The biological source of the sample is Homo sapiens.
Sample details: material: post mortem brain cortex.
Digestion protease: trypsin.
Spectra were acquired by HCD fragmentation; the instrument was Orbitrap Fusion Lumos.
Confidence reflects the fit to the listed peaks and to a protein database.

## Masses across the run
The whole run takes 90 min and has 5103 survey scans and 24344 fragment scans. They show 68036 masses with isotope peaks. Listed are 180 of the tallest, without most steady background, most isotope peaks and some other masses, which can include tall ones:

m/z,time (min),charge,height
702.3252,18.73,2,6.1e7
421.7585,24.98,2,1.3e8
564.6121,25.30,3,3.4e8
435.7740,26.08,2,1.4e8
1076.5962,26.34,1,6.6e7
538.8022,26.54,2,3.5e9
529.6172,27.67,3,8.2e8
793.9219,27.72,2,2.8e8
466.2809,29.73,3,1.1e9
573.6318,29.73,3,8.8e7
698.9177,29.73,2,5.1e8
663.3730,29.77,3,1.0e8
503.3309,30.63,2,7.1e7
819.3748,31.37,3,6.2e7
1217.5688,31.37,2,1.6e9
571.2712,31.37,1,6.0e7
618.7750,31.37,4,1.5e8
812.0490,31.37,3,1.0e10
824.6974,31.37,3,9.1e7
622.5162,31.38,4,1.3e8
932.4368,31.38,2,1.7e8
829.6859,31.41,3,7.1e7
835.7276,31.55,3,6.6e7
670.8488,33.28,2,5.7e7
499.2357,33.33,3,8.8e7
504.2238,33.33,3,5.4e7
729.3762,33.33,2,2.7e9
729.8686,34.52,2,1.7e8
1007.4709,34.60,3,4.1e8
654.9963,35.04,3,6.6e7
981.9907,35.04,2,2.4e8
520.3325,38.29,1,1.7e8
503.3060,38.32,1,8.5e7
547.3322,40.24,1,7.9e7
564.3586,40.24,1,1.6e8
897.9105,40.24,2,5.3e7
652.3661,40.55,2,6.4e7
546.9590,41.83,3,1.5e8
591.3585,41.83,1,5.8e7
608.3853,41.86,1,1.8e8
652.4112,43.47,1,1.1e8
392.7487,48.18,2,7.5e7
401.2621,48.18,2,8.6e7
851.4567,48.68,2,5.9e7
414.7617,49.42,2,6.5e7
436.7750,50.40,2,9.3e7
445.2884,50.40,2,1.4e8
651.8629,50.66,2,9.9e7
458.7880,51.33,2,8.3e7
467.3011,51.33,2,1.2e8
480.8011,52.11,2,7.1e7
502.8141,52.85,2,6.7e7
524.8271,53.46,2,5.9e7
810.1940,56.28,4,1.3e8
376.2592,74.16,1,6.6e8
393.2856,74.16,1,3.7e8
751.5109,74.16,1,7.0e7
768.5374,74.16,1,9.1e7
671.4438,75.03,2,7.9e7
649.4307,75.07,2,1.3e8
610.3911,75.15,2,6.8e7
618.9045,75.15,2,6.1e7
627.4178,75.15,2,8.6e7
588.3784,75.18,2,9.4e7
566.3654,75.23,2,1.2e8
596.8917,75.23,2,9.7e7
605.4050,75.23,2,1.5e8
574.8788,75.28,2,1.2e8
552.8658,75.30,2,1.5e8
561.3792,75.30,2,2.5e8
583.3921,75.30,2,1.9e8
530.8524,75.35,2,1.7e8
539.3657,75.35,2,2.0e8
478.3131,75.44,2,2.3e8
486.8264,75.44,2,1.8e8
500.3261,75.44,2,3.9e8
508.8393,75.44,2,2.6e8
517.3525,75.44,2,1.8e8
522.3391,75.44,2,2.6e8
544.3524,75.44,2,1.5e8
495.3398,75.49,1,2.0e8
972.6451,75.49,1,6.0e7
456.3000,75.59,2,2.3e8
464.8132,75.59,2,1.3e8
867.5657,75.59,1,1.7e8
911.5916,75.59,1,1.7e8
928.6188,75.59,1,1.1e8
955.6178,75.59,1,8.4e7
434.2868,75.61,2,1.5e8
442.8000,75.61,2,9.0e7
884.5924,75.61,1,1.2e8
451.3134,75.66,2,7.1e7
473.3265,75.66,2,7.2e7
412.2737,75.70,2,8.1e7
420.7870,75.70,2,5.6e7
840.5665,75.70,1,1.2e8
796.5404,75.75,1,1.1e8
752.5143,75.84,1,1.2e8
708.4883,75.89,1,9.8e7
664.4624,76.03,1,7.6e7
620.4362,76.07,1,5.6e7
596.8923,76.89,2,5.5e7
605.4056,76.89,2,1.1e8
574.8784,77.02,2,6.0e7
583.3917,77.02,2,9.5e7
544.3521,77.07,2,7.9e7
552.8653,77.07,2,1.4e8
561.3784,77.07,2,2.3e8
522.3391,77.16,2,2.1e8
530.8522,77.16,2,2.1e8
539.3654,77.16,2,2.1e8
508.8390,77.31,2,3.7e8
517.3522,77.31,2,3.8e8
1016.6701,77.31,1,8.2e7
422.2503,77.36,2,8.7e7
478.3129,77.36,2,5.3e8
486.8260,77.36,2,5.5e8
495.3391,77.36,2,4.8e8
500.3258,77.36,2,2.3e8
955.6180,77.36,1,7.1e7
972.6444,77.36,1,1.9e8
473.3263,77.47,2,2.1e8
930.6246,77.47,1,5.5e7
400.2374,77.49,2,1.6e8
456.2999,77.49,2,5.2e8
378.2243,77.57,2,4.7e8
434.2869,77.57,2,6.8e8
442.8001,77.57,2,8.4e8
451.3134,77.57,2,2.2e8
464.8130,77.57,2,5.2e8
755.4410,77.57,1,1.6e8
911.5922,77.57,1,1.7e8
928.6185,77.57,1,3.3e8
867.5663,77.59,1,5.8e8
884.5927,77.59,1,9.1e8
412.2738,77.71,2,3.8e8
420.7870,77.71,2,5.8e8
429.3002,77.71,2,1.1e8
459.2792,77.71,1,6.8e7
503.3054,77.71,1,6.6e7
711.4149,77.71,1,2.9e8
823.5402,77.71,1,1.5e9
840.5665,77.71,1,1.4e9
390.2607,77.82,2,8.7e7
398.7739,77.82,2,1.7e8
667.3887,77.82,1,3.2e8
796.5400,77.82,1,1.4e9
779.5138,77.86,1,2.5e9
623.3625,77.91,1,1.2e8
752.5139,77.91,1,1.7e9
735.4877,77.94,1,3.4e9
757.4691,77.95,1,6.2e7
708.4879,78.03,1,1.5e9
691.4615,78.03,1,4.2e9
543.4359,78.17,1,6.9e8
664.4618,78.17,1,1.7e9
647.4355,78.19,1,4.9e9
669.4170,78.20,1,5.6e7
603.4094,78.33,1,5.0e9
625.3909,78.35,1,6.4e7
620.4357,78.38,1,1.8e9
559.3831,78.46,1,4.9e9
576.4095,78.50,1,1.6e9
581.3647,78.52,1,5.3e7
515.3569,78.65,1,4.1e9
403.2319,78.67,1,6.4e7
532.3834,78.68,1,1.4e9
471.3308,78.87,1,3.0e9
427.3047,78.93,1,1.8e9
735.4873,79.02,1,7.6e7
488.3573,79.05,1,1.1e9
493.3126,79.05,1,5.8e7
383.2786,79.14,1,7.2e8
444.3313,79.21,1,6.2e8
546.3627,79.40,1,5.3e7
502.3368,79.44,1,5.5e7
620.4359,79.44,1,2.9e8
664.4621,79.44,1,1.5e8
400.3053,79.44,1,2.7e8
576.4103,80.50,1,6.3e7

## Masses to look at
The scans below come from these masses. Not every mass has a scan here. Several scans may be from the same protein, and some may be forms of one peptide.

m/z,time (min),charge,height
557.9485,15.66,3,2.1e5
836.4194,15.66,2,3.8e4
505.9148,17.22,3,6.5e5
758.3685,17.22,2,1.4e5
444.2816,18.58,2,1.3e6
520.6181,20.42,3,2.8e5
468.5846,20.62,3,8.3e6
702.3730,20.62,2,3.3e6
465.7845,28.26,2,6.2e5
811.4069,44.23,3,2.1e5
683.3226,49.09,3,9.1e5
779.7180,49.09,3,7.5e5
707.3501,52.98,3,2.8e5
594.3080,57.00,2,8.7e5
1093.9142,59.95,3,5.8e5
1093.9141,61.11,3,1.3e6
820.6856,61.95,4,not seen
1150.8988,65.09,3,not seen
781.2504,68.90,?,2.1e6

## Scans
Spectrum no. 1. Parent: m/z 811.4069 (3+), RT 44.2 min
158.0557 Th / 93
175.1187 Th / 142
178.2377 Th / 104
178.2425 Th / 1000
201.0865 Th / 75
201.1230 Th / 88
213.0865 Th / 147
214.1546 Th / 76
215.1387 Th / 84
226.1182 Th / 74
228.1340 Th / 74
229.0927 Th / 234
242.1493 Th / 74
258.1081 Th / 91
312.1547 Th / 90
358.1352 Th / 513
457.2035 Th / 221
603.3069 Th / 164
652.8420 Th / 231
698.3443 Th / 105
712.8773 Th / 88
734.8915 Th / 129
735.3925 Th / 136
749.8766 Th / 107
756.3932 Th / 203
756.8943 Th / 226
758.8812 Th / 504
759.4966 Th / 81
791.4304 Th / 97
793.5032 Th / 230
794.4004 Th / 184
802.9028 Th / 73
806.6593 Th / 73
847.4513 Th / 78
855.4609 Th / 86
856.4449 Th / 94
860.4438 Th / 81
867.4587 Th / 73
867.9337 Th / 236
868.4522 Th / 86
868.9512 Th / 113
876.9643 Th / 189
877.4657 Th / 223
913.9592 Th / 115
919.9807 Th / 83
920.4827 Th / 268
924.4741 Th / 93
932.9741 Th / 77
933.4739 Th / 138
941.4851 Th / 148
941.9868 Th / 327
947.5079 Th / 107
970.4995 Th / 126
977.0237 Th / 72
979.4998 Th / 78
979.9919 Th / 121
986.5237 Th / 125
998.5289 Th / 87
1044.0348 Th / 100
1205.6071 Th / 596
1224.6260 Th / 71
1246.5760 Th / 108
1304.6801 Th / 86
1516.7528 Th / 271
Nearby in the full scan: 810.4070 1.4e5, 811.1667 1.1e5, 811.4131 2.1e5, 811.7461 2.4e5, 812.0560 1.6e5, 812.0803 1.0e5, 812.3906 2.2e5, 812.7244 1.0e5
Best match: (+43.01)-GGAEVQIFAPDVPQMHVIDHTK (0.40)
Source protein: Glutamine amidotransferase-like class 1 domain-containing protein 3, mitochondrial (GATD3, P0DPI2), if the peptide is right
Annotated peaks: 1205.6071 is y10; 603.3069 is y10^2+; 1304.6801 is y11; 652.8420 is y11^2+; 1516.7528 is y13; 758.8812 is y13^2+; 794.4004 is y14^2+; 867.9337 is y15^2+; 924.4741 is y16^2+; 158.0557 is b2; 229.0927 is b3; 358.1352 is b4; 457.2035 is b5; 698.3443 is b7; 749.8766 is y13-H2O^2+; 979.4998 is y17-H2O^2+; 979.9919 is y17-NH3^2+; 258.1081 is internal GAE; 312.1547 is internal PDV

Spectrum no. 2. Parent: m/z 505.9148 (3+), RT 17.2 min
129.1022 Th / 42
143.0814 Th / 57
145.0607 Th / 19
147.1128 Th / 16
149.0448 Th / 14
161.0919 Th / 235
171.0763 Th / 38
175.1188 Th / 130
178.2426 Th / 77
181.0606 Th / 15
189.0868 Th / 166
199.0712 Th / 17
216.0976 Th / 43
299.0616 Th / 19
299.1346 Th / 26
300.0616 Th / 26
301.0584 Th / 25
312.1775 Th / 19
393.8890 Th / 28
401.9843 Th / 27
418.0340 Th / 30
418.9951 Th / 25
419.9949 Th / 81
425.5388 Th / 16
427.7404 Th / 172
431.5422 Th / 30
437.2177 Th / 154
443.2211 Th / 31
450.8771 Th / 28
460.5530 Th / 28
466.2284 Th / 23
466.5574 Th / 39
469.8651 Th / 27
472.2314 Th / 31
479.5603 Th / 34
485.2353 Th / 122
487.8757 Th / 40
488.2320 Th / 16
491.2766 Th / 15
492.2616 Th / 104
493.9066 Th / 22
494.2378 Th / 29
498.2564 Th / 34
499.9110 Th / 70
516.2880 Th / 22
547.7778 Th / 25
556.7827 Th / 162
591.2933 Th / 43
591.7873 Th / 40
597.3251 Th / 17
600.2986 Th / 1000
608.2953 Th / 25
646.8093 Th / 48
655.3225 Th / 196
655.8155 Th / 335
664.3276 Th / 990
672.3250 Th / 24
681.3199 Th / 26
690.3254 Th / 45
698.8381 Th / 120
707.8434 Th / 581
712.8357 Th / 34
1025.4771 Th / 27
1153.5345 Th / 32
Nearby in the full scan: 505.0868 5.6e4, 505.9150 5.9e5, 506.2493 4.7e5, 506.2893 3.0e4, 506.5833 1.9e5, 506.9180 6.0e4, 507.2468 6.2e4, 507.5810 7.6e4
Best match: TSQSEETRVWHR (0.99)
Source protein: Calcium/calmodulin-dependent protein kinase type II subunit beta (CAMK2B, Q13554) (or a close relative)
Annotated peaks: 175.1188 is y1; 312.1775 is y2; 498.2564 is y3; 597.3251 is y4; 427.7404 is y6^2+; 492.2616 is y7^2+; 556.7827 is y8^2+; 600.2986 is y9^2+; 664.3276 is y10^2+; 443.2211 is y10^3+; 707.8434 is y11^2+; 472.2314 is y11^3+; 189.0868 is b2; 547.7778 is y8-H2O^2+; 591.2933 is y9-H2O^2+; 591.7873 is y9-NH3^2+; 655.3225 is y10-H2O^2+; 655.8155 is y10-NH3^2+; 698.8381 is y11-H2O^2+; 171.0763 is b2-H2O; 299.1346 is b3-H2O; 161.0919 is a2; 499.9110 is precursor-H2O^3+; 216.0976 is internal SQ

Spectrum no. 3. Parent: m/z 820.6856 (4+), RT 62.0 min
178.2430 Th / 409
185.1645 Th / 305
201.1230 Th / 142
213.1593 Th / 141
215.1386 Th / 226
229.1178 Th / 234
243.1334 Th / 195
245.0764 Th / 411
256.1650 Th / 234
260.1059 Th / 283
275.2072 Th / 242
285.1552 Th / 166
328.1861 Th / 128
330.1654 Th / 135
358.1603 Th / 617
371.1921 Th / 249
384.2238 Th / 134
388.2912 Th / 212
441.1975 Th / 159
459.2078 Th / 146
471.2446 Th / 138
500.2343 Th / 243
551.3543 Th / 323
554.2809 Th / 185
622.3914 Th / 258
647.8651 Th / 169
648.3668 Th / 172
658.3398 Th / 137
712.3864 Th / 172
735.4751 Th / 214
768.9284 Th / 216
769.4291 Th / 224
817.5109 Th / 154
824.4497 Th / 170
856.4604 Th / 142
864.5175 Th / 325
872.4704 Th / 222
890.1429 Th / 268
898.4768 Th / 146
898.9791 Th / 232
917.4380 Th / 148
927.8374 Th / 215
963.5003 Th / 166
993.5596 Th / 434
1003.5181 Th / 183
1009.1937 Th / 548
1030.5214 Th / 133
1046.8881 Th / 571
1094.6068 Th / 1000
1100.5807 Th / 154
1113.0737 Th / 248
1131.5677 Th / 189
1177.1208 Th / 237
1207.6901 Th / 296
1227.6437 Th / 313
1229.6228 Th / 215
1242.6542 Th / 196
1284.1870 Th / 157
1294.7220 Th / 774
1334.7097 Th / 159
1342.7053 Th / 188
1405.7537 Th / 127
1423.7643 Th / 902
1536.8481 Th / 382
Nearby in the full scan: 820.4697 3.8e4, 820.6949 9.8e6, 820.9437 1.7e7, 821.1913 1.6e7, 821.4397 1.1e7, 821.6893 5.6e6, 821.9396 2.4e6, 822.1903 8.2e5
Best match: VLDELTLTKTDLEMQIESLNEELAYLKK (0.90)
Annotated peaks: 275.2072 is y2; 388.2912 is y3; 551.3543 is y4; 622.3914 is y5; 735.4751 is y6; 864.5175 is y7; 993.5596 is y8; 213.1593 is b2; 328.1861 is b3; 1030.5214 is b18^2+; 185.1645 is a2

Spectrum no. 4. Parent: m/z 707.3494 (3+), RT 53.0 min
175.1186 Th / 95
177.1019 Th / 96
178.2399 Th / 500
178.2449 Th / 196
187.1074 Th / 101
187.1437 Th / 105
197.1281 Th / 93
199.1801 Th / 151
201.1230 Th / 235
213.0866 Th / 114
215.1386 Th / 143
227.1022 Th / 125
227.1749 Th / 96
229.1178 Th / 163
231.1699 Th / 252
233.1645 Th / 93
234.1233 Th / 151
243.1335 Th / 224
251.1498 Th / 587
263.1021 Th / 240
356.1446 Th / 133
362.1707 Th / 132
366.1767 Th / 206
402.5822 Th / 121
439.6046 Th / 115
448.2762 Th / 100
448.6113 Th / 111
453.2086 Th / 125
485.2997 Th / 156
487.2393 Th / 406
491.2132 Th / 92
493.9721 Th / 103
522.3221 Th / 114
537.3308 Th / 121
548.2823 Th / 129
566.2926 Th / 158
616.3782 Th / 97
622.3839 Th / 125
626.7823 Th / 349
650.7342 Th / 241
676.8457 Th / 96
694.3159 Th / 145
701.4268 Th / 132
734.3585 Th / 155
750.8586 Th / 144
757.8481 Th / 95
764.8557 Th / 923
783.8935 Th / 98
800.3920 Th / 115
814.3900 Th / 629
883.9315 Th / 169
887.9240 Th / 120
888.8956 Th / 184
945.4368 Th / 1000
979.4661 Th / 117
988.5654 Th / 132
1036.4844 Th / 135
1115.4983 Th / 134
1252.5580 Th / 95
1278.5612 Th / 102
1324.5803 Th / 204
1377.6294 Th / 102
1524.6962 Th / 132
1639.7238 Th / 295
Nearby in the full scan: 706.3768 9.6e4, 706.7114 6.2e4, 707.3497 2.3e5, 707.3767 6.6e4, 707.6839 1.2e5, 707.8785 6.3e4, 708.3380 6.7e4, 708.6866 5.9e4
Best match: LHDSISEEGFHYLVFDLV (0.99)
Source protein: Calcium/calmodulin-dependent protein kinase type II subunit beta (CAMK2B, Q13554) (or a close relative)
Annotated peaks: 231.1699 is y2; 734.3585 is y12^2+; 251.1498 is b2; 366.1767 is b3; 453.2086 is b4; 566.2926 is b5; 1115.4983 is b10; 1252.5580 is b11; 626.7823 is b11^2+; 764.8557 is b13^2+; 814.3900 is b14^2+; 887.9240 is b15^2+; 945.4368 is b16^2+; 548.2823 is b5-H2O; 362.1707 is internal VFD

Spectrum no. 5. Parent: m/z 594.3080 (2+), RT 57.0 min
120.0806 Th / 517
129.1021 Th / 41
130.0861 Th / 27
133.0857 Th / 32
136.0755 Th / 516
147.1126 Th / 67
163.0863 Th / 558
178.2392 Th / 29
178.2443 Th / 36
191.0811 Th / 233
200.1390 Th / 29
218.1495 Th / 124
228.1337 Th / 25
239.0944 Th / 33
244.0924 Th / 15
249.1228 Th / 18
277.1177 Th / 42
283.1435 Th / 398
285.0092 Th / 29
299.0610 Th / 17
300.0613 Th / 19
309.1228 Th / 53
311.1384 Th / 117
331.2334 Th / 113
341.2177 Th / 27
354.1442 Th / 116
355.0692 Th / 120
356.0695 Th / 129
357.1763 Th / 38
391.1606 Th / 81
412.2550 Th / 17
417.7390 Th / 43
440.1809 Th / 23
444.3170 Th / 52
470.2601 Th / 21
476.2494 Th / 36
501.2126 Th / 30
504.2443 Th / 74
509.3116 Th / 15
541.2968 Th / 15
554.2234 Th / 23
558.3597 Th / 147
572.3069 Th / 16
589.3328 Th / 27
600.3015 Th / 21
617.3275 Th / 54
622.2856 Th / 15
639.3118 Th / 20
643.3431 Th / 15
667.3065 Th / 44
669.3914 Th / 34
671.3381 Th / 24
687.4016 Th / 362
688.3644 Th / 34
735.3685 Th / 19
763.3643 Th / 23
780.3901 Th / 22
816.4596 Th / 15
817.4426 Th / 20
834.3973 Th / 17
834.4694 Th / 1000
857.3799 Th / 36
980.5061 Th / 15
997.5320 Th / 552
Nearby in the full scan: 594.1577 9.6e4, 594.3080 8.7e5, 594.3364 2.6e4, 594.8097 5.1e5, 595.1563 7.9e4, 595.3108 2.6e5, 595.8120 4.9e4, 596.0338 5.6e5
Best match: (+43.01)-FYFENLLAK (0.85)
Source protein: Calcium/calmodulin-dependent protein kinase type II subunit beta (CAMK2B, Q13554)
Annotated peaks: 147.1126 is y1; 218.1495 is y2; 331.2334 is y3; 444.3170 is y4; 558.3597 is y5; 687.4016 is y6; 834.4694 is y7; 417.7390 is y7^2+; 997.5320 is y8; 191.0811 is b1; 354.1442 is b2; 501.2126 is b3; 857.3799 is b6; 129.1021 is y1-H2O; 130.0861 is y1-NH3; 200.1390 is y2-H2O; 669.3914 is y6-H2O; 816.4596 is y7-H2O; 817.4426 is y7-NH3; 980.5061 is y8-NH3; 163.0863 is a1; 228.1337 is internal NL; 244.0924 is internal EN; 249.1228 is internal FE-CO; 277.1177 is internal FE; 283.1435 is internal YF-CO; 311.1384 is internal YF; 341.2177 is internal NLL; 357.1763 is internal ENL; 391.1606 is internal FEN; 412.2550 is internal NLLA; 440.1809 is internal YFE; 470.2601 is internal ENLL; 504.2443 is internal FENL; 554.2234 is internal YFEN; 120.0806 is immonium F; 136.0755 is immonium Y

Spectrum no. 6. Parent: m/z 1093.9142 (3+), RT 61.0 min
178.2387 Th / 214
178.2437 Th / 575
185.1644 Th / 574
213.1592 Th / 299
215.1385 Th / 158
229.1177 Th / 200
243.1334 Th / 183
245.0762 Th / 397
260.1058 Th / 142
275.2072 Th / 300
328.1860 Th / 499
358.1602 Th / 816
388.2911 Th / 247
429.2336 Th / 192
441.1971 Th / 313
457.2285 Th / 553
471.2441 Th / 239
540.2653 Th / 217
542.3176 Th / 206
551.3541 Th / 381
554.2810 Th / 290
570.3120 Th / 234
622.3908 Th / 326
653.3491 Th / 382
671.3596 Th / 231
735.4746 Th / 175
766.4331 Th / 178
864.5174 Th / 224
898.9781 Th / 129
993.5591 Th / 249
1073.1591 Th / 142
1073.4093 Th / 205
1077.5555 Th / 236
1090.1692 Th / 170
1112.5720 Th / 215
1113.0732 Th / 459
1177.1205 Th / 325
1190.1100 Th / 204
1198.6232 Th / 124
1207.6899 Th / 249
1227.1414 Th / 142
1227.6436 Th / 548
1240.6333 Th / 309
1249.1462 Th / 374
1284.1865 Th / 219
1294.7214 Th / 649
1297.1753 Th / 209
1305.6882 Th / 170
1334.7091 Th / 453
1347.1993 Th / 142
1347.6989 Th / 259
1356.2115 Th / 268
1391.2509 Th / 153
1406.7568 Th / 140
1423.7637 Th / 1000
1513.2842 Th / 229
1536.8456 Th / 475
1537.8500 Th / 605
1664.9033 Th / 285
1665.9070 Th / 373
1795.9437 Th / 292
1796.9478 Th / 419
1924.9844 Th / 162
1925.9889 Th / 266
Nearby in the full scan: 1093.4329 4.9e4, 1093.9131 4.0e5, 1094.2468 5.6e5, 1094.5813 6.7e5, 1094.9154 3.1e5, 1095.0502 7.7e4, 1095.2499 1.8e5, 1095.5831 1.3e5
The same neutral mass as scan 3, at another charge. The peaks in common include scan 3's b3, y2, y3, y4, y5, y6, y7 and y8.
Best match: VLDELTLTKTDLEMQIESLNEELAYLKK (0.90)
Annotated peaks: 275.2072 is y2; 388.2911 is y3; 551.3541 is y4; 622.3908 is y5; 735.4746 is y6; 864.5174 is y7; 993.5591 is y8; 213.1592 is b2; 328.1860 is b3; 457.2285 is b4; 570.3120 is b5; 671.3596 is b6; 1347.1993 is y23-NH3^2+; 653.3491 is b6-H2O; 766.4331 is b7-H2O; 185.1644 is a2; 429.2336 is a4; 542.3176 is a5; 358.1602 is internal LDE; 471.2441 is internal LDEL; 1347.6989 is y23-NH3^2+ iso1

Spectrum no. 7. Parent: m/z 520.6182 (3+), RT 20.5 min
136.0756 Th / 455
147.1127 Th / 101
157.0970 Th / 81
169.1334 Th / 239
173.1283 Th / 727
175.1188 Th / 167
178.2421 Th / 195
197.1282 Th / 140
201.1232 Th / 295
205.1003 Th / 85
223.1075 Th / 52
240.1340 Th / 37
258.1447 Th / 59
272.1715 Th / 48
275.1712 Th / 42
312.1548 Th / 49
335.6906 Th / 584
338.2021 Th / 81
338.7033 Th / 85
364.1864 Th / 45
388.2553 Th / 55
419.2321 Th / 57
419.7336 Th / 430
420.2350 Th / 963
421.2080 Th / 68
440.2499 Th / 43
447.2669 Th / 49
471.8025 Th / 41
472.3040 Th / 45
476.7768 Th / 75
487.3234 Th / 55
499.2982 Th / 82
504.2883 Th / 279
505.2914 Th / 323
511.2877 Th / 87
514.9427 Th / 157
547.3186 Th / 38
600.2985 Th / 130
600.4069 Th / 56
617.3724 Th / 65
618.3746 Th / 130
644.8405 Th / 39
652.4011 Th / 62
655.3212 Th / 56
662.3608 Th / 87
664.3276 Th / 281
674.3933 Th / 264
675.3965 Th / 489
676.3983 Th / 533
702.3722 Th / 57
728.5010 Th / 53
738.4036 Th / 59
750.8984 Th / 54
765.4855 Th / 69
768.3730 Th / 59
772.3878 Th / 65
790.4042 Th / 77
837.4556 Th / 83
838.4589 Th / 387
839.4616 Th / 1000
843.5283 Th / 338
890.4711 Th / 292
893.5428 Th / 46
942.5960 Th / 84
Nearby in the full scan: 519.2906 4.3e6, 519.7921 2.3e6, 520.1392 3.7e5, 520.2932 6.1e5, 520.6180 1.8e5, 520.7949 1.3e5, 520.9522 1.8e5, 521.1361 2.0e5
Best match: RLTQYIDGQGRPR (0.99)
Source protein: Calcium/calmodulin-dependent protein kinase type II subunit beta (CAMK2B, Q13554) (or a close relative)
Annotated peaks: 175.1188 is y1; 272.1715 is y2; 335.6906 is y6^2+; 702.3722 is y12^2+; 499.2982 is b4; 662.3608 is b5; 890.4711 is b7; 644.8405 is b11^2+; 768.3730 is y7-NH3; 514.9427 is precursor-NH3^3+; 136.0756 is immonium Y

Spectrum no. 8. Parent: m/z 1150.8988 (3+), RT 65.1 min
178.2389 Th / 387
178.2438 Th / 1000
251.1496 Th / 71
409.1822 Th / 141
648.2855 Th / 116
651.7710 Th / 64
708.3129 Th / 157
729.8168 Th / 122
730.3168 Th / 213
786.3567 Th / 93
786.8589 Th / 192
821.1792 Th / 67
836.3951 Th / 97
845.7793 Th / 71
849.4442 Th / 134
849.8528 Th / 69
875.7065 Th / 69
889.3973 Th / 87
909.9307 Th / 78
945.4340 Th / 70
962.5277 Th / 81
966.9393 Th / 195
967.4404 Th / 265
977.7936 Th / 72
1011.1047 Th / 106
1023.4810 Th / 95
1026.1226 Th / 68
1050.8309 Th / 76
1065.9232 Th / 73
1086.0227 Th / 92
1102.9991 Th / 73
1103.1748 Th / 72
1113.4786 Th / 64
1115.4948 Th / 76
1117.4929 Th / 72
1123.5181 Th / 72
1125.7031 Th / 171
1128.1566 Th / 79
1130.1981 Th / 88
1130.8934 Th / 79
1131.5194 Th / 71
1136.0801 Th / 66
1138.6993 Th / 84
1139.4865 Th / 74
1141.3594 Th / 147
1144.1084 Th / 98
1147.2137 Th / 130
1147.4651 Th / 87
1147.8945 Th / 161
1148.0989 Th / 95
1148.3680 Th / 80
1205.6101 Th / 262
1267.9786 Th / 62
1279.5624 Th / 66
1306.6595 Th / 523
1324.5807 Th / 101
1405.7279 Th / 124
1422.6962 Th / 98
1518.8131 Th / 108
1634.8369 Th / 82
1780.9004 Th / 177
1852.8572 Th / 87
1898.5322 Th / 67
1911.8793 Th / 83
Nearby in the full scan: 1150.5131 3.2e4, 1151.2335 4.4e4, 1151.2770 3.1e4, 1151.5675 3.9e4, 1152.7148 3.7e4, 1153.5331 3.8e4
Best match: no peptide assigned

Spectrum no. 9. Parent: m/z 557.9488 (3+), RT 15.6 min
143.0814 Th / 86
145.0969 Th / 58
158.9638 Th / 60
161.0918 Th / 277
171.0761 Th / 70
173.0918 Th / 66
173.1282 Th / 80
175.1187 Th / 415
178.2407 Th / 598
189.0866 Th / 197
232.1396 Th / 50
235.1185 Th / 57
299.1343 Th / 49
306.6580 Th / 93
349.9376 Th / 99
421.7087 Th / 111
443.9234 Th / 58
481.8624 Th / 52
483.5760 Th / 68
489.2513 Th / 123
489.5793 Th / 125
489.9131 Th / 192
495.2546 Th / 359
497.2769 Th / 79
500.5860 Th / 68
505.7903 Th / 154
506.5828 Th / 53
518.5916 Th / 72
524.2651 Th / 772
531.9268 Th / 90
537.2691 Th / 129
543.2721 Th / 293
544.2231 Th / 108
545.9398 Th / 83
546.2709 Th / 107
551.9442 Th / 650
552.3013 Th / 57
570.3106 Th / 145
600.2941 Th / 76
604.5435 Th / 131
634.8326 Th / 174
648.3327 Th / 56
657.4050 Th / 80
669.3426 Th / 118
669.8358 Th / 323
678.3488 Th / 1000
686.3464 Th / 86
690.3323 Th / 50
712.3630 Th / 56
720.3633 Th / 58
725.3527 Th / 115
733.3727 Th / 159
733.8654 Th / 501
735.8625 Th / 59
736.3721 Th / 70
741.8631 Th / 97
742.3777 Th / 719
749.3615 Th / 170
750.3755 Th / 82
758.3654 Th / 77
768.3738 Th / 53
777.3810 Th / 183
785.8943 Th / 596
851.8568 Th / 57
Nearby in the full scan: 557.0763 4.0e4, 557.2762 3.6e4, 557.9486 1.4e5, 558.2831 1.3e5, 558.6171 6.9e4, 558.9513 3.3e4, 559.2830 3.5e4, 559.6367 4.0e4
Relative to scan 2, the neutral mass is about 156.10 Da heavier. Recurring here: scan 2's b2 and y1. Shifted by that mass, divided by the ion's charge: scan 2's y6^2+ to 505.7903 (y7^2+ here), y7^2+ to 570.3106 (y8^2+ here), y8^2+ to 634.8326 (y9^2+ here), y9^2+ to 678.3488 (y10^2+ here), y10^2+ to 742.3777 (y11^2+ here).
Best match: TSQSEETRVWHRR (0.99)
Source protein: Calcium/calmodulin-dependent protein kinase type II subunit beta (CAMK2B, Q13554) (or a close relative)
Annotated peaks: 175.1187 is y1; 505.7903 is y7^2+; 570.3106 is y8^2+; 634.8326 is y9^2+; 678.3488 is y10^2+; 742.3777 is y11^2+; 495.2546 is y11^3+; 785.8943 is y12^2+; 524.2651 is y12^3+; 189.0866 is b2; 749.3615 is b12^2+; 497.2769 is y7-NH3^2+; 669.3426 is y10-H2O^2+; 669.8358 is y10-NH3^2+; 733.3727 is y11-H2O^2+; 733.8654 is y11-NH3^2+; 777.3810 is y12-NH3^2+; 171.0761 is b2-H2O; 299.1343 is b3-H2O; 161.0918 is a2; 551.9442 is precursor-H2O^3+

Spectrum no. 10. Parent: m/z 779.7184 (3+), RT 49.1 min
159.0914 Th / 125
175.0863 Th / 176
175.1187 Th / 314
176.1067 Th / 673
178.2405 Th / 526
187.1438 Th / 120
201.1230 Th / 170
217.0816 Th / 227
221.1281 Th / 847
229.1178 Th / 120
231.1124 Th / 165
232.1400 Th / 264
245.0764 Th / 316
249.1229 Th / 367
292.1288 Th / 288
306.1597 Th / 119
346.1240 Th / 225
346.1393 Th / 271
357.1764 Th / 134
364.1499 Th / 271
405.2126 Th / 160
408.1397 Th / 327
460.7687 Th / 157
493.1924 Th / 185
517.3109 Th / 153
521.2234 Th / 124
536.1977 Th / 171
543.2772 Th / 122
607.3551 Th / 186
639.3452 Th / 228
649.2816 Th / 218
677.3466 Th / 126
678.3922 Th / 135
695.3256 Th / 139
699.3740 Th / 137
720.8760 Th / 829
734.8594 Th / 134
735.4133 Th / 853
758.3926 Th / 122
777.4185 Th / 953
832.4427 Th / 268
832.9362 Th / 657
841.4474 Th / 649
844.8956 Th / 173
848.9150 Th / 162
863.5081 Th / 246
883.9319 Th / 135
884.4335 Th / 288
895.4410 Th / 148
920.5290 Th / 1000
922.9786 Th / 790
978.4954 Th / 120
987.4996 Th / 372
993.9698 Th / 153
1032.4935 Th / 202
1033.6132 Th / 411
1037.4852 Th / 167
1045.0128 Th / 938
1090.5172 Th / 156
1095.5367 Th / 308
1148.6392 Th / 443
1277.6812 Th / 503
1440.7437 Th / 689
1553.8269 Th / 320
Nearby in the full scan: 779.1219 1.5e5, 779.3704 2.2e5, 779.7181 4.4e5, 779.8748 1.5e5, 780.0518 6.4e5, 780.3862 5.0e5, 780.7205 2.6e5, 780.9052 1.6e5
Best match: FTDEYQLYEDIGKGAFSVVR (0.99)
Source protein: Calcium/calmodulin-dependent protein kinase type II subunit beta (CAMK2B, Q13554)
Annotated peaks: 175.1187 is y1; 607.3551 is y5; 678.3922 is y6; 735.4133 is y7; 863.5081 is y8; 920.5290 is y9; 460.7687 is y9^2+; 1033.6132 is y10; 517.3109 is y10^2+; 1148.6392 is y11; 1277.6812 is y12; 639.3452 is y12^2+; 1440.7437 is y13; 720.8760 is y13^2+; 1553.8269 is y14; 777.4185 is y14^2+; 841.4474 is y15^2+; 922.9786 is y16^2+; 987.4996 is y17^2+; 1045.0128 is y18^2+; 1095.5367 is y19^2+; 249.1229 is b2; 364.1499 is b3; 493.1924 is b4; 832.4427 is y15-H2O^2+; 832.9362 is y15-NH3^2+; 978.4954 is y17-H2O^2+; 231.1124 is b2-H2O; 346.1393 is b3-H2O; 221.1281 is a2; 201.1230 is internal DI-CO; 217.0816 is internal TD; 229.1178 is internal DI; 245.0764 is internal DE; 292.1288 is internal YQ; 346.1240 is internal TDE; 405.2126 is internal YQL; 408.1397 is internal DEY; 521.2234 is internal LYED; 536.1977 is internal DEYQ

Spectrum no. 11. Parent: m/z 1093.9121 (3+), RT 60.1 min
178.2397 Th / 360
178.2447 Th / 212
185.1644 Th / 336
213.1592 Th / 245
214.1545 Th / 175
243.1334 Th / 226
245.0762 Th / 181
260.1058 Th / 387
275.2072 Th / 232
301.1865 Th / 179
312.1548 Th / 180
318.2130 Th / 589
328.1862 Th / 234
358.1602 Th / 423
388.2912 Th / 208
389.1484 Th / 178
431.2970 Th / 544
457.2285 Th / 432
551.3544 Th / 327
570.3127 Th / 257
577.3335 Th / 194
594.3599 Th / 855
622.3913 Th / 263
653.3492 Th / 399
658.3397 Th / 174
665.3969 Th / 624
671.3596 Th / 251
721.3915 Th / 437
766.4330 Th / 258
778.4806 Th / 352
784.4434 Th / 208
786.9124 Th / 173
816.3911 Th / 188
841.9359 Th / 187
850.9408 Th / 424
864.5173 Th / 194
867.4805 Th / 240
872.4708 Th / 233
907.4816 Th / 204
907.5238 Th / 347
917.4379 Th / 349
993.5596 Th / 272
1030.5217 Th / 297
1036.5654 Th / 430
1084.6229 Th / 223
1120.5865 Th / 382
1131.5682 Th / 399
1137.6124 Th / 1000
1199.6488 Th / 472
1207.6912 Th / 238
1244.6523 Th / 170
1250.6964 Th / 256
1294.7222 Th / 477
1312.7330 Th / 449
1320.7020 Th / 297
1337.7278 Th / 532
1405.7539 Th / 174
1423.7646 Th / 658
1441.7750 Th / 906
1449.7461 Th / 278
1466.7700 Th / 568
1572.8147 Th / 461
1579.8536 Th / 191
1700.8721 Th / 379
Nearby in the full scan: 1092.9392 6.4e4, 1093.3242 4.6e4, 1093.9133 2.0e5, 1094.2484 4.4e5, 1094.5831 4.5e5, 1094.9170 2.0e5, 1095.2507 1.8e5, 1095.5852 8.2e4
The same neutral mass as scan 3, in a different charge state, but 2 min earlier. The peaks in common include scan 3's b3, b18^2+, y2, y3, y4, y5, y7 and y8.
Best match: VLDELTLTKTDLEMQIESLNEELAYLKK (0.90)
Annotated peaks: 275.2072 is y2; 388.2912 is y3; 551.3544 is y4; 622.3913 is y5; 864.5173 is y7; 993.5596 is y8; 213.1592 is b2; 328.1862 is b3; 457.2285 is b4; 570.3127 is b5; 671.3596 is b6; 784.4434 is b7; 1030.5217 is b18^2+; 653.3492 is b6-H2O; 766.4330 is b7-H2O; 867.4805 is b8-H2O; 185.1644 is a2; 358.1602 is internal LDE; 389.1484 is internal EMQ

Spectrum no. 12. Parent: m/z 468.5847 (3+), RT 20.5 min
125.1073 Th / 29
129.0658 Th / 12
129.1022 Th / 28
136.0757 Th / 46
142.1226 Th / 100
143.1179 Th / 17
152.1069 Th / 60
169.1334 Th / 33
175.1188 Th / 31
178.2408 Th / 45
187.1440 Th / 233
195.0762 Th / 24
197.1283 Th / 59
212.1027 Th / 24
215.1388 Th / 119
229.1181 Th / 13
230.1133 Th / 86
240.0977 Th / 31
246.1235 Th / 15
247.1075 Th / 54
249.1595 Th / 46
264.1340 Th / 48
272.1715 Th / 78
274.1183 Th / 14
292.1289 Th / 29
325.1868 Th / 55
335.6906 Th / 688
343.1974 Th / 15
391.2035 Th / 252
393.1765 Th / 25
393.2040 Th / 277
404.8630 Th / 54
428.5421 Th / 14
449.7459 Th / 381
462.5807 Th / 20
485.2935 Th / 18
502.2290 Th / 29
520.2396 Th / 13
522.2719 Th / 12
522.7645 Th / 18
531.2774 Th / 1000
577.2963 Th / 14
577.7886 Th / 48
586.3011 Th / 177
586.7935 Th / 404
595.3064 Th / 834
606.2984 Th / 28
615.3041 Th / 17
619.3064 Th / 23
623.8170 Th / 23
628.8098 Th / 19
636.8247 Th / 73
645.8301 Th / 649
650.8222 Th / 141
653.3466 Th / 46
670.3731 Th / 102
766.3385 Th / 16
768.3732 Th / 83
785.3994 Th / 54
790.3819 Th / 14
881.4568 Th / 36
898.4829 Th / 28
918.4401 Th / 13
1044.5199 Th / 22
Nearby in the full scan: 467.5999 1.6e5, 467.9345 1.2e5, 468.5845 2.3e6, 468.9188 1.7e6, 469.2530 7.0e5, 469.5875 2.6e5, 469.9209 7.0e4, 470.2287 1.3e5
Compared with scan 7, the neutral mass is about 156.10 Da lighter. Recurring here: that scan's y1, y2 and y6^2+. Moved by the same mass: that scan's b4 to 343.1974 (b3 here).
Best match: LTQYIDGQGRPR (0.99)
Source protein: Calcium/calmodulin-dependent protein kinase type II subunit beta (CAMK2B, Q13554) (or a close relative)
Annotated peaks: 175.1188 is y1; 272.1715 is y2; 485.2935 is y4; 670.3731 is y6; 335.6906 is y6^2+; 785.3994 is y7; 393.2040 is y7^2+; 898.4829 is y8; 449.7459 is y8^2+; 531.2774 is y9^2+; 595.3064 is y10^2+; 645.8301 is y11^2+; 215.1388 is b2; 343.1974 is b3; 653.3466 is y6-NH3; 768.3732 is y7-NH3; 881.4568 is y8-NH3; 1044.5199 is y9-NH3; 522.2719 is y9-H2O^2+; 522.7645 is y9-NH3^2+; 586.3011 is y10-H2O^2+; 586.7935 is y10-NH3^2+; 636.8247 is y11-H2O^2+; 197.1283 is b2-H2O; 325.1868 is b3-H2O; 187.1440 is a2; 462.5807 is precursor-H2O^3+; 212.1027 is internal TQ-H2O; 229.1181 is internal ID; 230.1133 is internal TQ; 264.1340 is internal QY-CO; 292.1289 is internal QY; 393.1765 is internal TQY; 520.2396 is internal QYID; 136.0757 is immonium Y

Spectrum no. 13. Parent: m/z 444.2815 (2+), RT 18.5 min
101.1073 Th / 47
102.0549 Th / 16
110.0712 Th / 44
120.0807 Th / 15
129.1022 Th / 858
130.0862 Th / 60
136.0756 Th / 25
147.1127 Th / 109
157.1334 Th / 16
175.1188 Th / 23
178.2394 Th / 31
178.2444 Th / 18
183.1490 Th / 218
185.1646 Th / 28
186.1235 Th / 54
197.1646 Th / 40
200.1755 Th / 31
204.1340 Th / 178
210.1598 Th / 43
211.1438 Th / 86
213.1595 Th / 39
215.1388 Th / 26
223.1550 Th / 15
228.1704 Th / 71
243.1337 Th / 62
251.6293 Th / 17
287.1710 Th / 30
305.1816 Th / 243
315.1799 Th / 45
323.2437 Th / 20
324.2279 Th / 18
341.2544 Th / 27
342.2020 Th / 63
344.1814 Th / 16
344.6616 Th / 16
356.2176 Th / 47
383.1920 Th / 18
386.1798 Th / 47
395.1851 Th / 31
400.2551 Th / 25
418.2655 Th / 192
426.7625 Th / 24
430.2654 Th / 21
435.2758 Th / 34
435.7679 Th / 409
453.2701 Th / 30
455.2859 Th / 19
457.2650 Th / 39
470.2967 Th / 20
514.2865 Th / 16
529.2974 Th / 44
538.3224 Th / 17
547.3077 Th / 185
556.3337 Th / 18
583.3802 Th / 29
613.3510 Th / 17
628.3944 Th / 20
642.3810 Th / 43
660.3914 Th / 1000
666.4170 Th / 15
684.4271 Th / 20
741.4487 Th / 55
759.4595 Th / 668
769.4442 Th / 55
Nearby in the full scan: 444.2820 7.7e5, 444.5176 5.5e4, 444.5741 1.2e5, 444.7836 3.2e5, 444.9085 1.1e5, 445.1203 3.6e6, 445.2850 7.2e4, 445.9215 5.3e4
Best match: KVLELTGK (0.99)
Source protein: Glutamine amidotransferase-like class 1 domain-containing protein 3, mitochondrial (GATD3, P0DPI2)
Annotated peaks: 147.1127 is y1; 204.1340 is y2; 305.1816 is y3; 418.2655 is y4; 547.3077 is y5; 660.3914 is y6; 759.4595 is y7; 228.1704 is b2; 341.2544 is b3; 470.2967 is b4; 583.3802 is b5; 684.4271 is b6; 741.4487 is b7; 129.1022 is y1-H2O; 130.0862 is y1-NH3; 186.1235 is y2-H2O; 287.1710 is y3-H2O; 400.2551 is y4-H2O; 529.2974 is y5-H2O; 642.3810 is y6-H2O; 210.1598 is b2-H2O; 211.1438 is b2-NH3; 323.2437 is b3-H2O; 324.2279 is b3-NH3; 453.2701 is b4-NH3; 666.4170 is b6-H2O; 101.1073 is a1; 200.1755 is a2; 435.2758 is precursor-H2O^2+; 435.7679 is precursor-NH3^2+; 185.1646 is internal VL-CO; 213.1595 is internal VL; 215.1388 is internal LT; 243.1337 is internal LE; 342.2020 is internal VLE; 344.1814 is internal ELT; 356.2176 is internal LEL; 455.2859 is internal VLEL; 457.2650 is internal LELT; 102.0549 is immonium E

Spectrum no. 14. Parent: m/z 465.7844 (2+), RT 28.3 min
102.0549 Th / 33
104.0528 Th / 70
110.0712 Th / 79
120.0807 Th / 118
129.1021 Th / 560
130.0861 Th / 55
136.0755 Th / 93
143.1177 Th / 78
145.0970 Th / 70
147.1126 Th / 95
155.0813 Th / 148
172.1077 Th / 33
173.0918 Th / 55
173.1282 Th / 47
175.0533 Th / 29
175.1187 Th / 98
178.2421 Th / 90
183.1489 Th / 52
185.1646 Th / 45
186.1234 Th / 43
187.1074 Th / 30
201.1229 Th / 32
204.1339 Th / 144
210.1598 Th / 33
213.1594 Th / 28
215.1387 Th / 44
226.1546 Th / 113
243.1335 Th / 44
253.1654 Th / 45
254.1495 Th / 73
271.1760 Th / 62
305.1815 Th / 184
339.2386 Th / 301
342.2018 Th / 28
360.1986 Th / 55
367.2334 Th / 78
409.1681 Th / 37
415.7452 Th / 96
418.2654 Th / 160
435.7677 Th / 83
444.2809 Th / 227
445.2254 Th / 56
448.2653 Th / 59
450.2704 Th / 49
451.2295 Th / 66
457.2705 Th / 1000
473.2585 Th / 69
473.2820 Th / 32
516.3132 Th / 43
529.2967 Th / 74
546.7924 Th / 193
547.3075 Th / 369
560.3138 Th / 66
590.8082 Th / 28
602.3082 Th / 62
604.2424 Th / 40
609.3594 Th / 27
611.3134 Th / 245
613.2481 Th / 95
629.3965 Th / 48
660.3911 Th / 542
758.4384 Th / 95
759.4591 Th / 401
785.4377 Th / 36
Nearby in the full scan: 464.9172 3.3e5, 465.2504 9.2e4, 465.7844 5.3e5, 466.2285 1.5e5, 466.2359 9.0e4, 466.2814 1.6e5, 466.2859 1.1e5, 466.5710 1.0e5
Compared with scan 13, the neutral mass is about 43.01 Da heavier. The peaks in common include scan 13's y1, y2, y3, y4, y5, y6 and y7. Shifted by that mass: that scan's b2 to 271.1760.
Best match: (+43.01)-KVLELTGK (0.90)
Source protein: Glutamine amidotransferase-like class 1 domain-containing protein 3, mitochondrial (GATD3, P0DPI2)
Annotated peaks: 147.1126 is y1; 204.1339 is y2; 305.1815 is y3; 418.2654 is y4; 547.3075 is y5; 660.3911 is y6; 759.4591 is y7; 172.1077 is b1; 271.1760 is b2; 129.1021 is y1-H2O; 130.0861 is y1-NH3; 186.1234 is y2-H2O; 187.1074 is y2-NH3; 201.1229 is y4-NH3^2+; 529.2967 is y5-H2O; 253.1654 is b2-H2O; 254.1495 is b2-NH3; 367.2334 is b3-NH3; 609.3594 is b5-NH3; 457.2705 is precursor-NH3^2+; 185.1646 is internal VL-CO; 213.1594 is internal VL; 215.1387 is internal LT; 243.1335 is internal LE; 342.2018 is internal VLE; 102.0549 is immonium E

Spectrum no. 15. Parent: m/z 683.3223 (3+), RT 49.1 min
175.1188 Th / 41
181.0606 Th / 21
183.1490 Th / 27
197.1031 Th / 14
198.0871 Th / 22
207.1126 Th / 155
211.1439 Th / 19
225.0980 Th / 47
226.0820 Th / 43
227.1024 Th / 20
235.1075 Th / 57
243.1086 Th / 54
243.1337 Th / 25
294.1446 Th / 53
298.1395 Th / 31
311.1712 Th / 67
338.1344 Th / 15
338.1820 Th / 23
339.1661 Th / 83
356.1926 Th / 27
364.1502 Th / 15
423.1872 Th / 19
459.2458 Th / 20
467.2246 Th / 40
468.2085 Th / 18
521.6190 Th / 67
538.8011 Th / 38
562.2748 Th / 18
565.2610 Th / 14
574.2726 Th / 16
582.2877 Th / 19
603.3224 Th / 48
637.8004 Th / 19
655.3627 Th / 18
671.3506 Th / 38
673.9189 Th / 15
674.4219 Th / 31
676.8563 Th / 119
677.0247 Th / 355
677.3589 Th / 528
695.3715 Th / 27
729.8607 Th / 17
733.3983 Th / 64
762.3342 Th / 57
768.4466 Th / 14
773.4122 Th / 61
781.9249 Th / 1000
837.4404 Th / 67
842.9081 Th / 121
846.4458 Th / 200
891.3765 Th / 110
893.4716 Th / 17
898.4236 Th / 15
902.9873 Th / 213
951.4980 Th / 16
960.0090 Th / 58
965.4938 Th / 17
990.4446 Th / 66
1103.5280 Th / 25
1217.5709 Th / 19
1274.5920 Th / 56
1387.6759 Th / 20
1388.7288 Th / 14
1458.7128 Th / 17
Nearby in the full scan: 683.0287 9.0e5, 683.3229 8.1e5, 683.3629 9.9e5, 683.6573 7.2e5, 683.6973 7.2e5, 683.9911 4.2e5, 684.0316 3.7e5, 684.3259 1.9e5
Best match: SFEPEALGNLVEGMDFHR (0.99)
Source protein: Calcium/calmodulin-dependent protein kinase type II subunit beta (CAMK2B, Q13554)
Annotated peaks: 175.1188 is y1; 459.2458 is y3; 574.2726 is y4; 762.3342 is y6; 891.3765 is y7; 990.4446 is y8; 1103.5280 is y9; 1217.5709 is y10; 1274.5920 is y11; 637.8004 is y11^2+; 1387.6759 is y12; 1458.7128 is y13; 729.8607 is y13^2+; 842.9081 is y15^2+; 562.2748 is y15^3+; 235.1075 is b2; 364.1502 is b3; 898.4236 is y16-H2O^2+; 207.1126 is a2

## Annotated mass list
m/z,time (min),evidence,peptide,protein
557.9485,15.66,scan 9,TSQSEETRVWHRR,CAMK2B (or a close relative)
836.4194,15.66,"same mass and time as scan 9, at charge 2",TSQSEETRVWHRR,CAMK2B (or a close relative)
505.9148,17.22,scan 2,TSQSEETRVWHR,CAMK2B (or a close relative)
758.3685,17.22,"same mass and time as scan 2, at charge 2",TSQSEETRVWHR,CAMK2B (or a close relative)
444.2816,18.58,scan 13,KVLELTGK,GATD3
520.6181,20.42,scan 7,RLTQYIDGQGRPR,CAMK2B (or a close relative)
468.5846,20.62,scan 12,LTQYIDGQGRPR,CAMK2B (or a close relative)
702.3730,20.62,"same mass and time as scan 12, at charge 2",LTQYIDGQGRPR,CAMK2B (or a close relative)
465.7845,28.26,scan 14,(+43.01)-KVLELTGK,GATD3
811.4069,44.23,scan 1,(+43.01)-GGAEVQIFAPDVPQMHVIDHTK (only a guess),"GATD3, if the peptide is right"
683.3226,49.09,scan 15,SFEPEALGNLVEGMDFHR,CAMK2B
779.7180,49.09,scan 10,FTDEYQLYEDIGKGAFSVVR,CAMK2B
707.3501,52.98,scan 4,LHDSISEEGFHYLVFDLV,CAMK2B (or a close relative)
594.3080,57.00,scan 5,(+43.01)-FYFENLLAK,CAMK2B
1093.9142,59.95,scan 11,VLDELTLTKTDLEMQIESLNEELAYLKK,-
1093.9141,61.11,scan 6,VLDELTLTKTDLEMQIESLNEELAYLKK,-
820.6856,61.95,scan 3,VLDELTLTKTDLEMQIESLNEELAYLKK,-
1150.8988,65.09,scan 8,unlabelled,-
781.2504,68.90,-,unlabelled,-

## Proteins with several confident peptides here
- Scans 2, 4, 5, 7, 9, 10, 12 and 15: 8 peptides of Calcium/calmodulin-dependent protein kinase type II subunit beta (CAMK2B, Q13554). These scans cover residues 10-29, 76-93, 567-593 and 621-646 of its 666 residues. 5 of the peptides could also come from a close relative.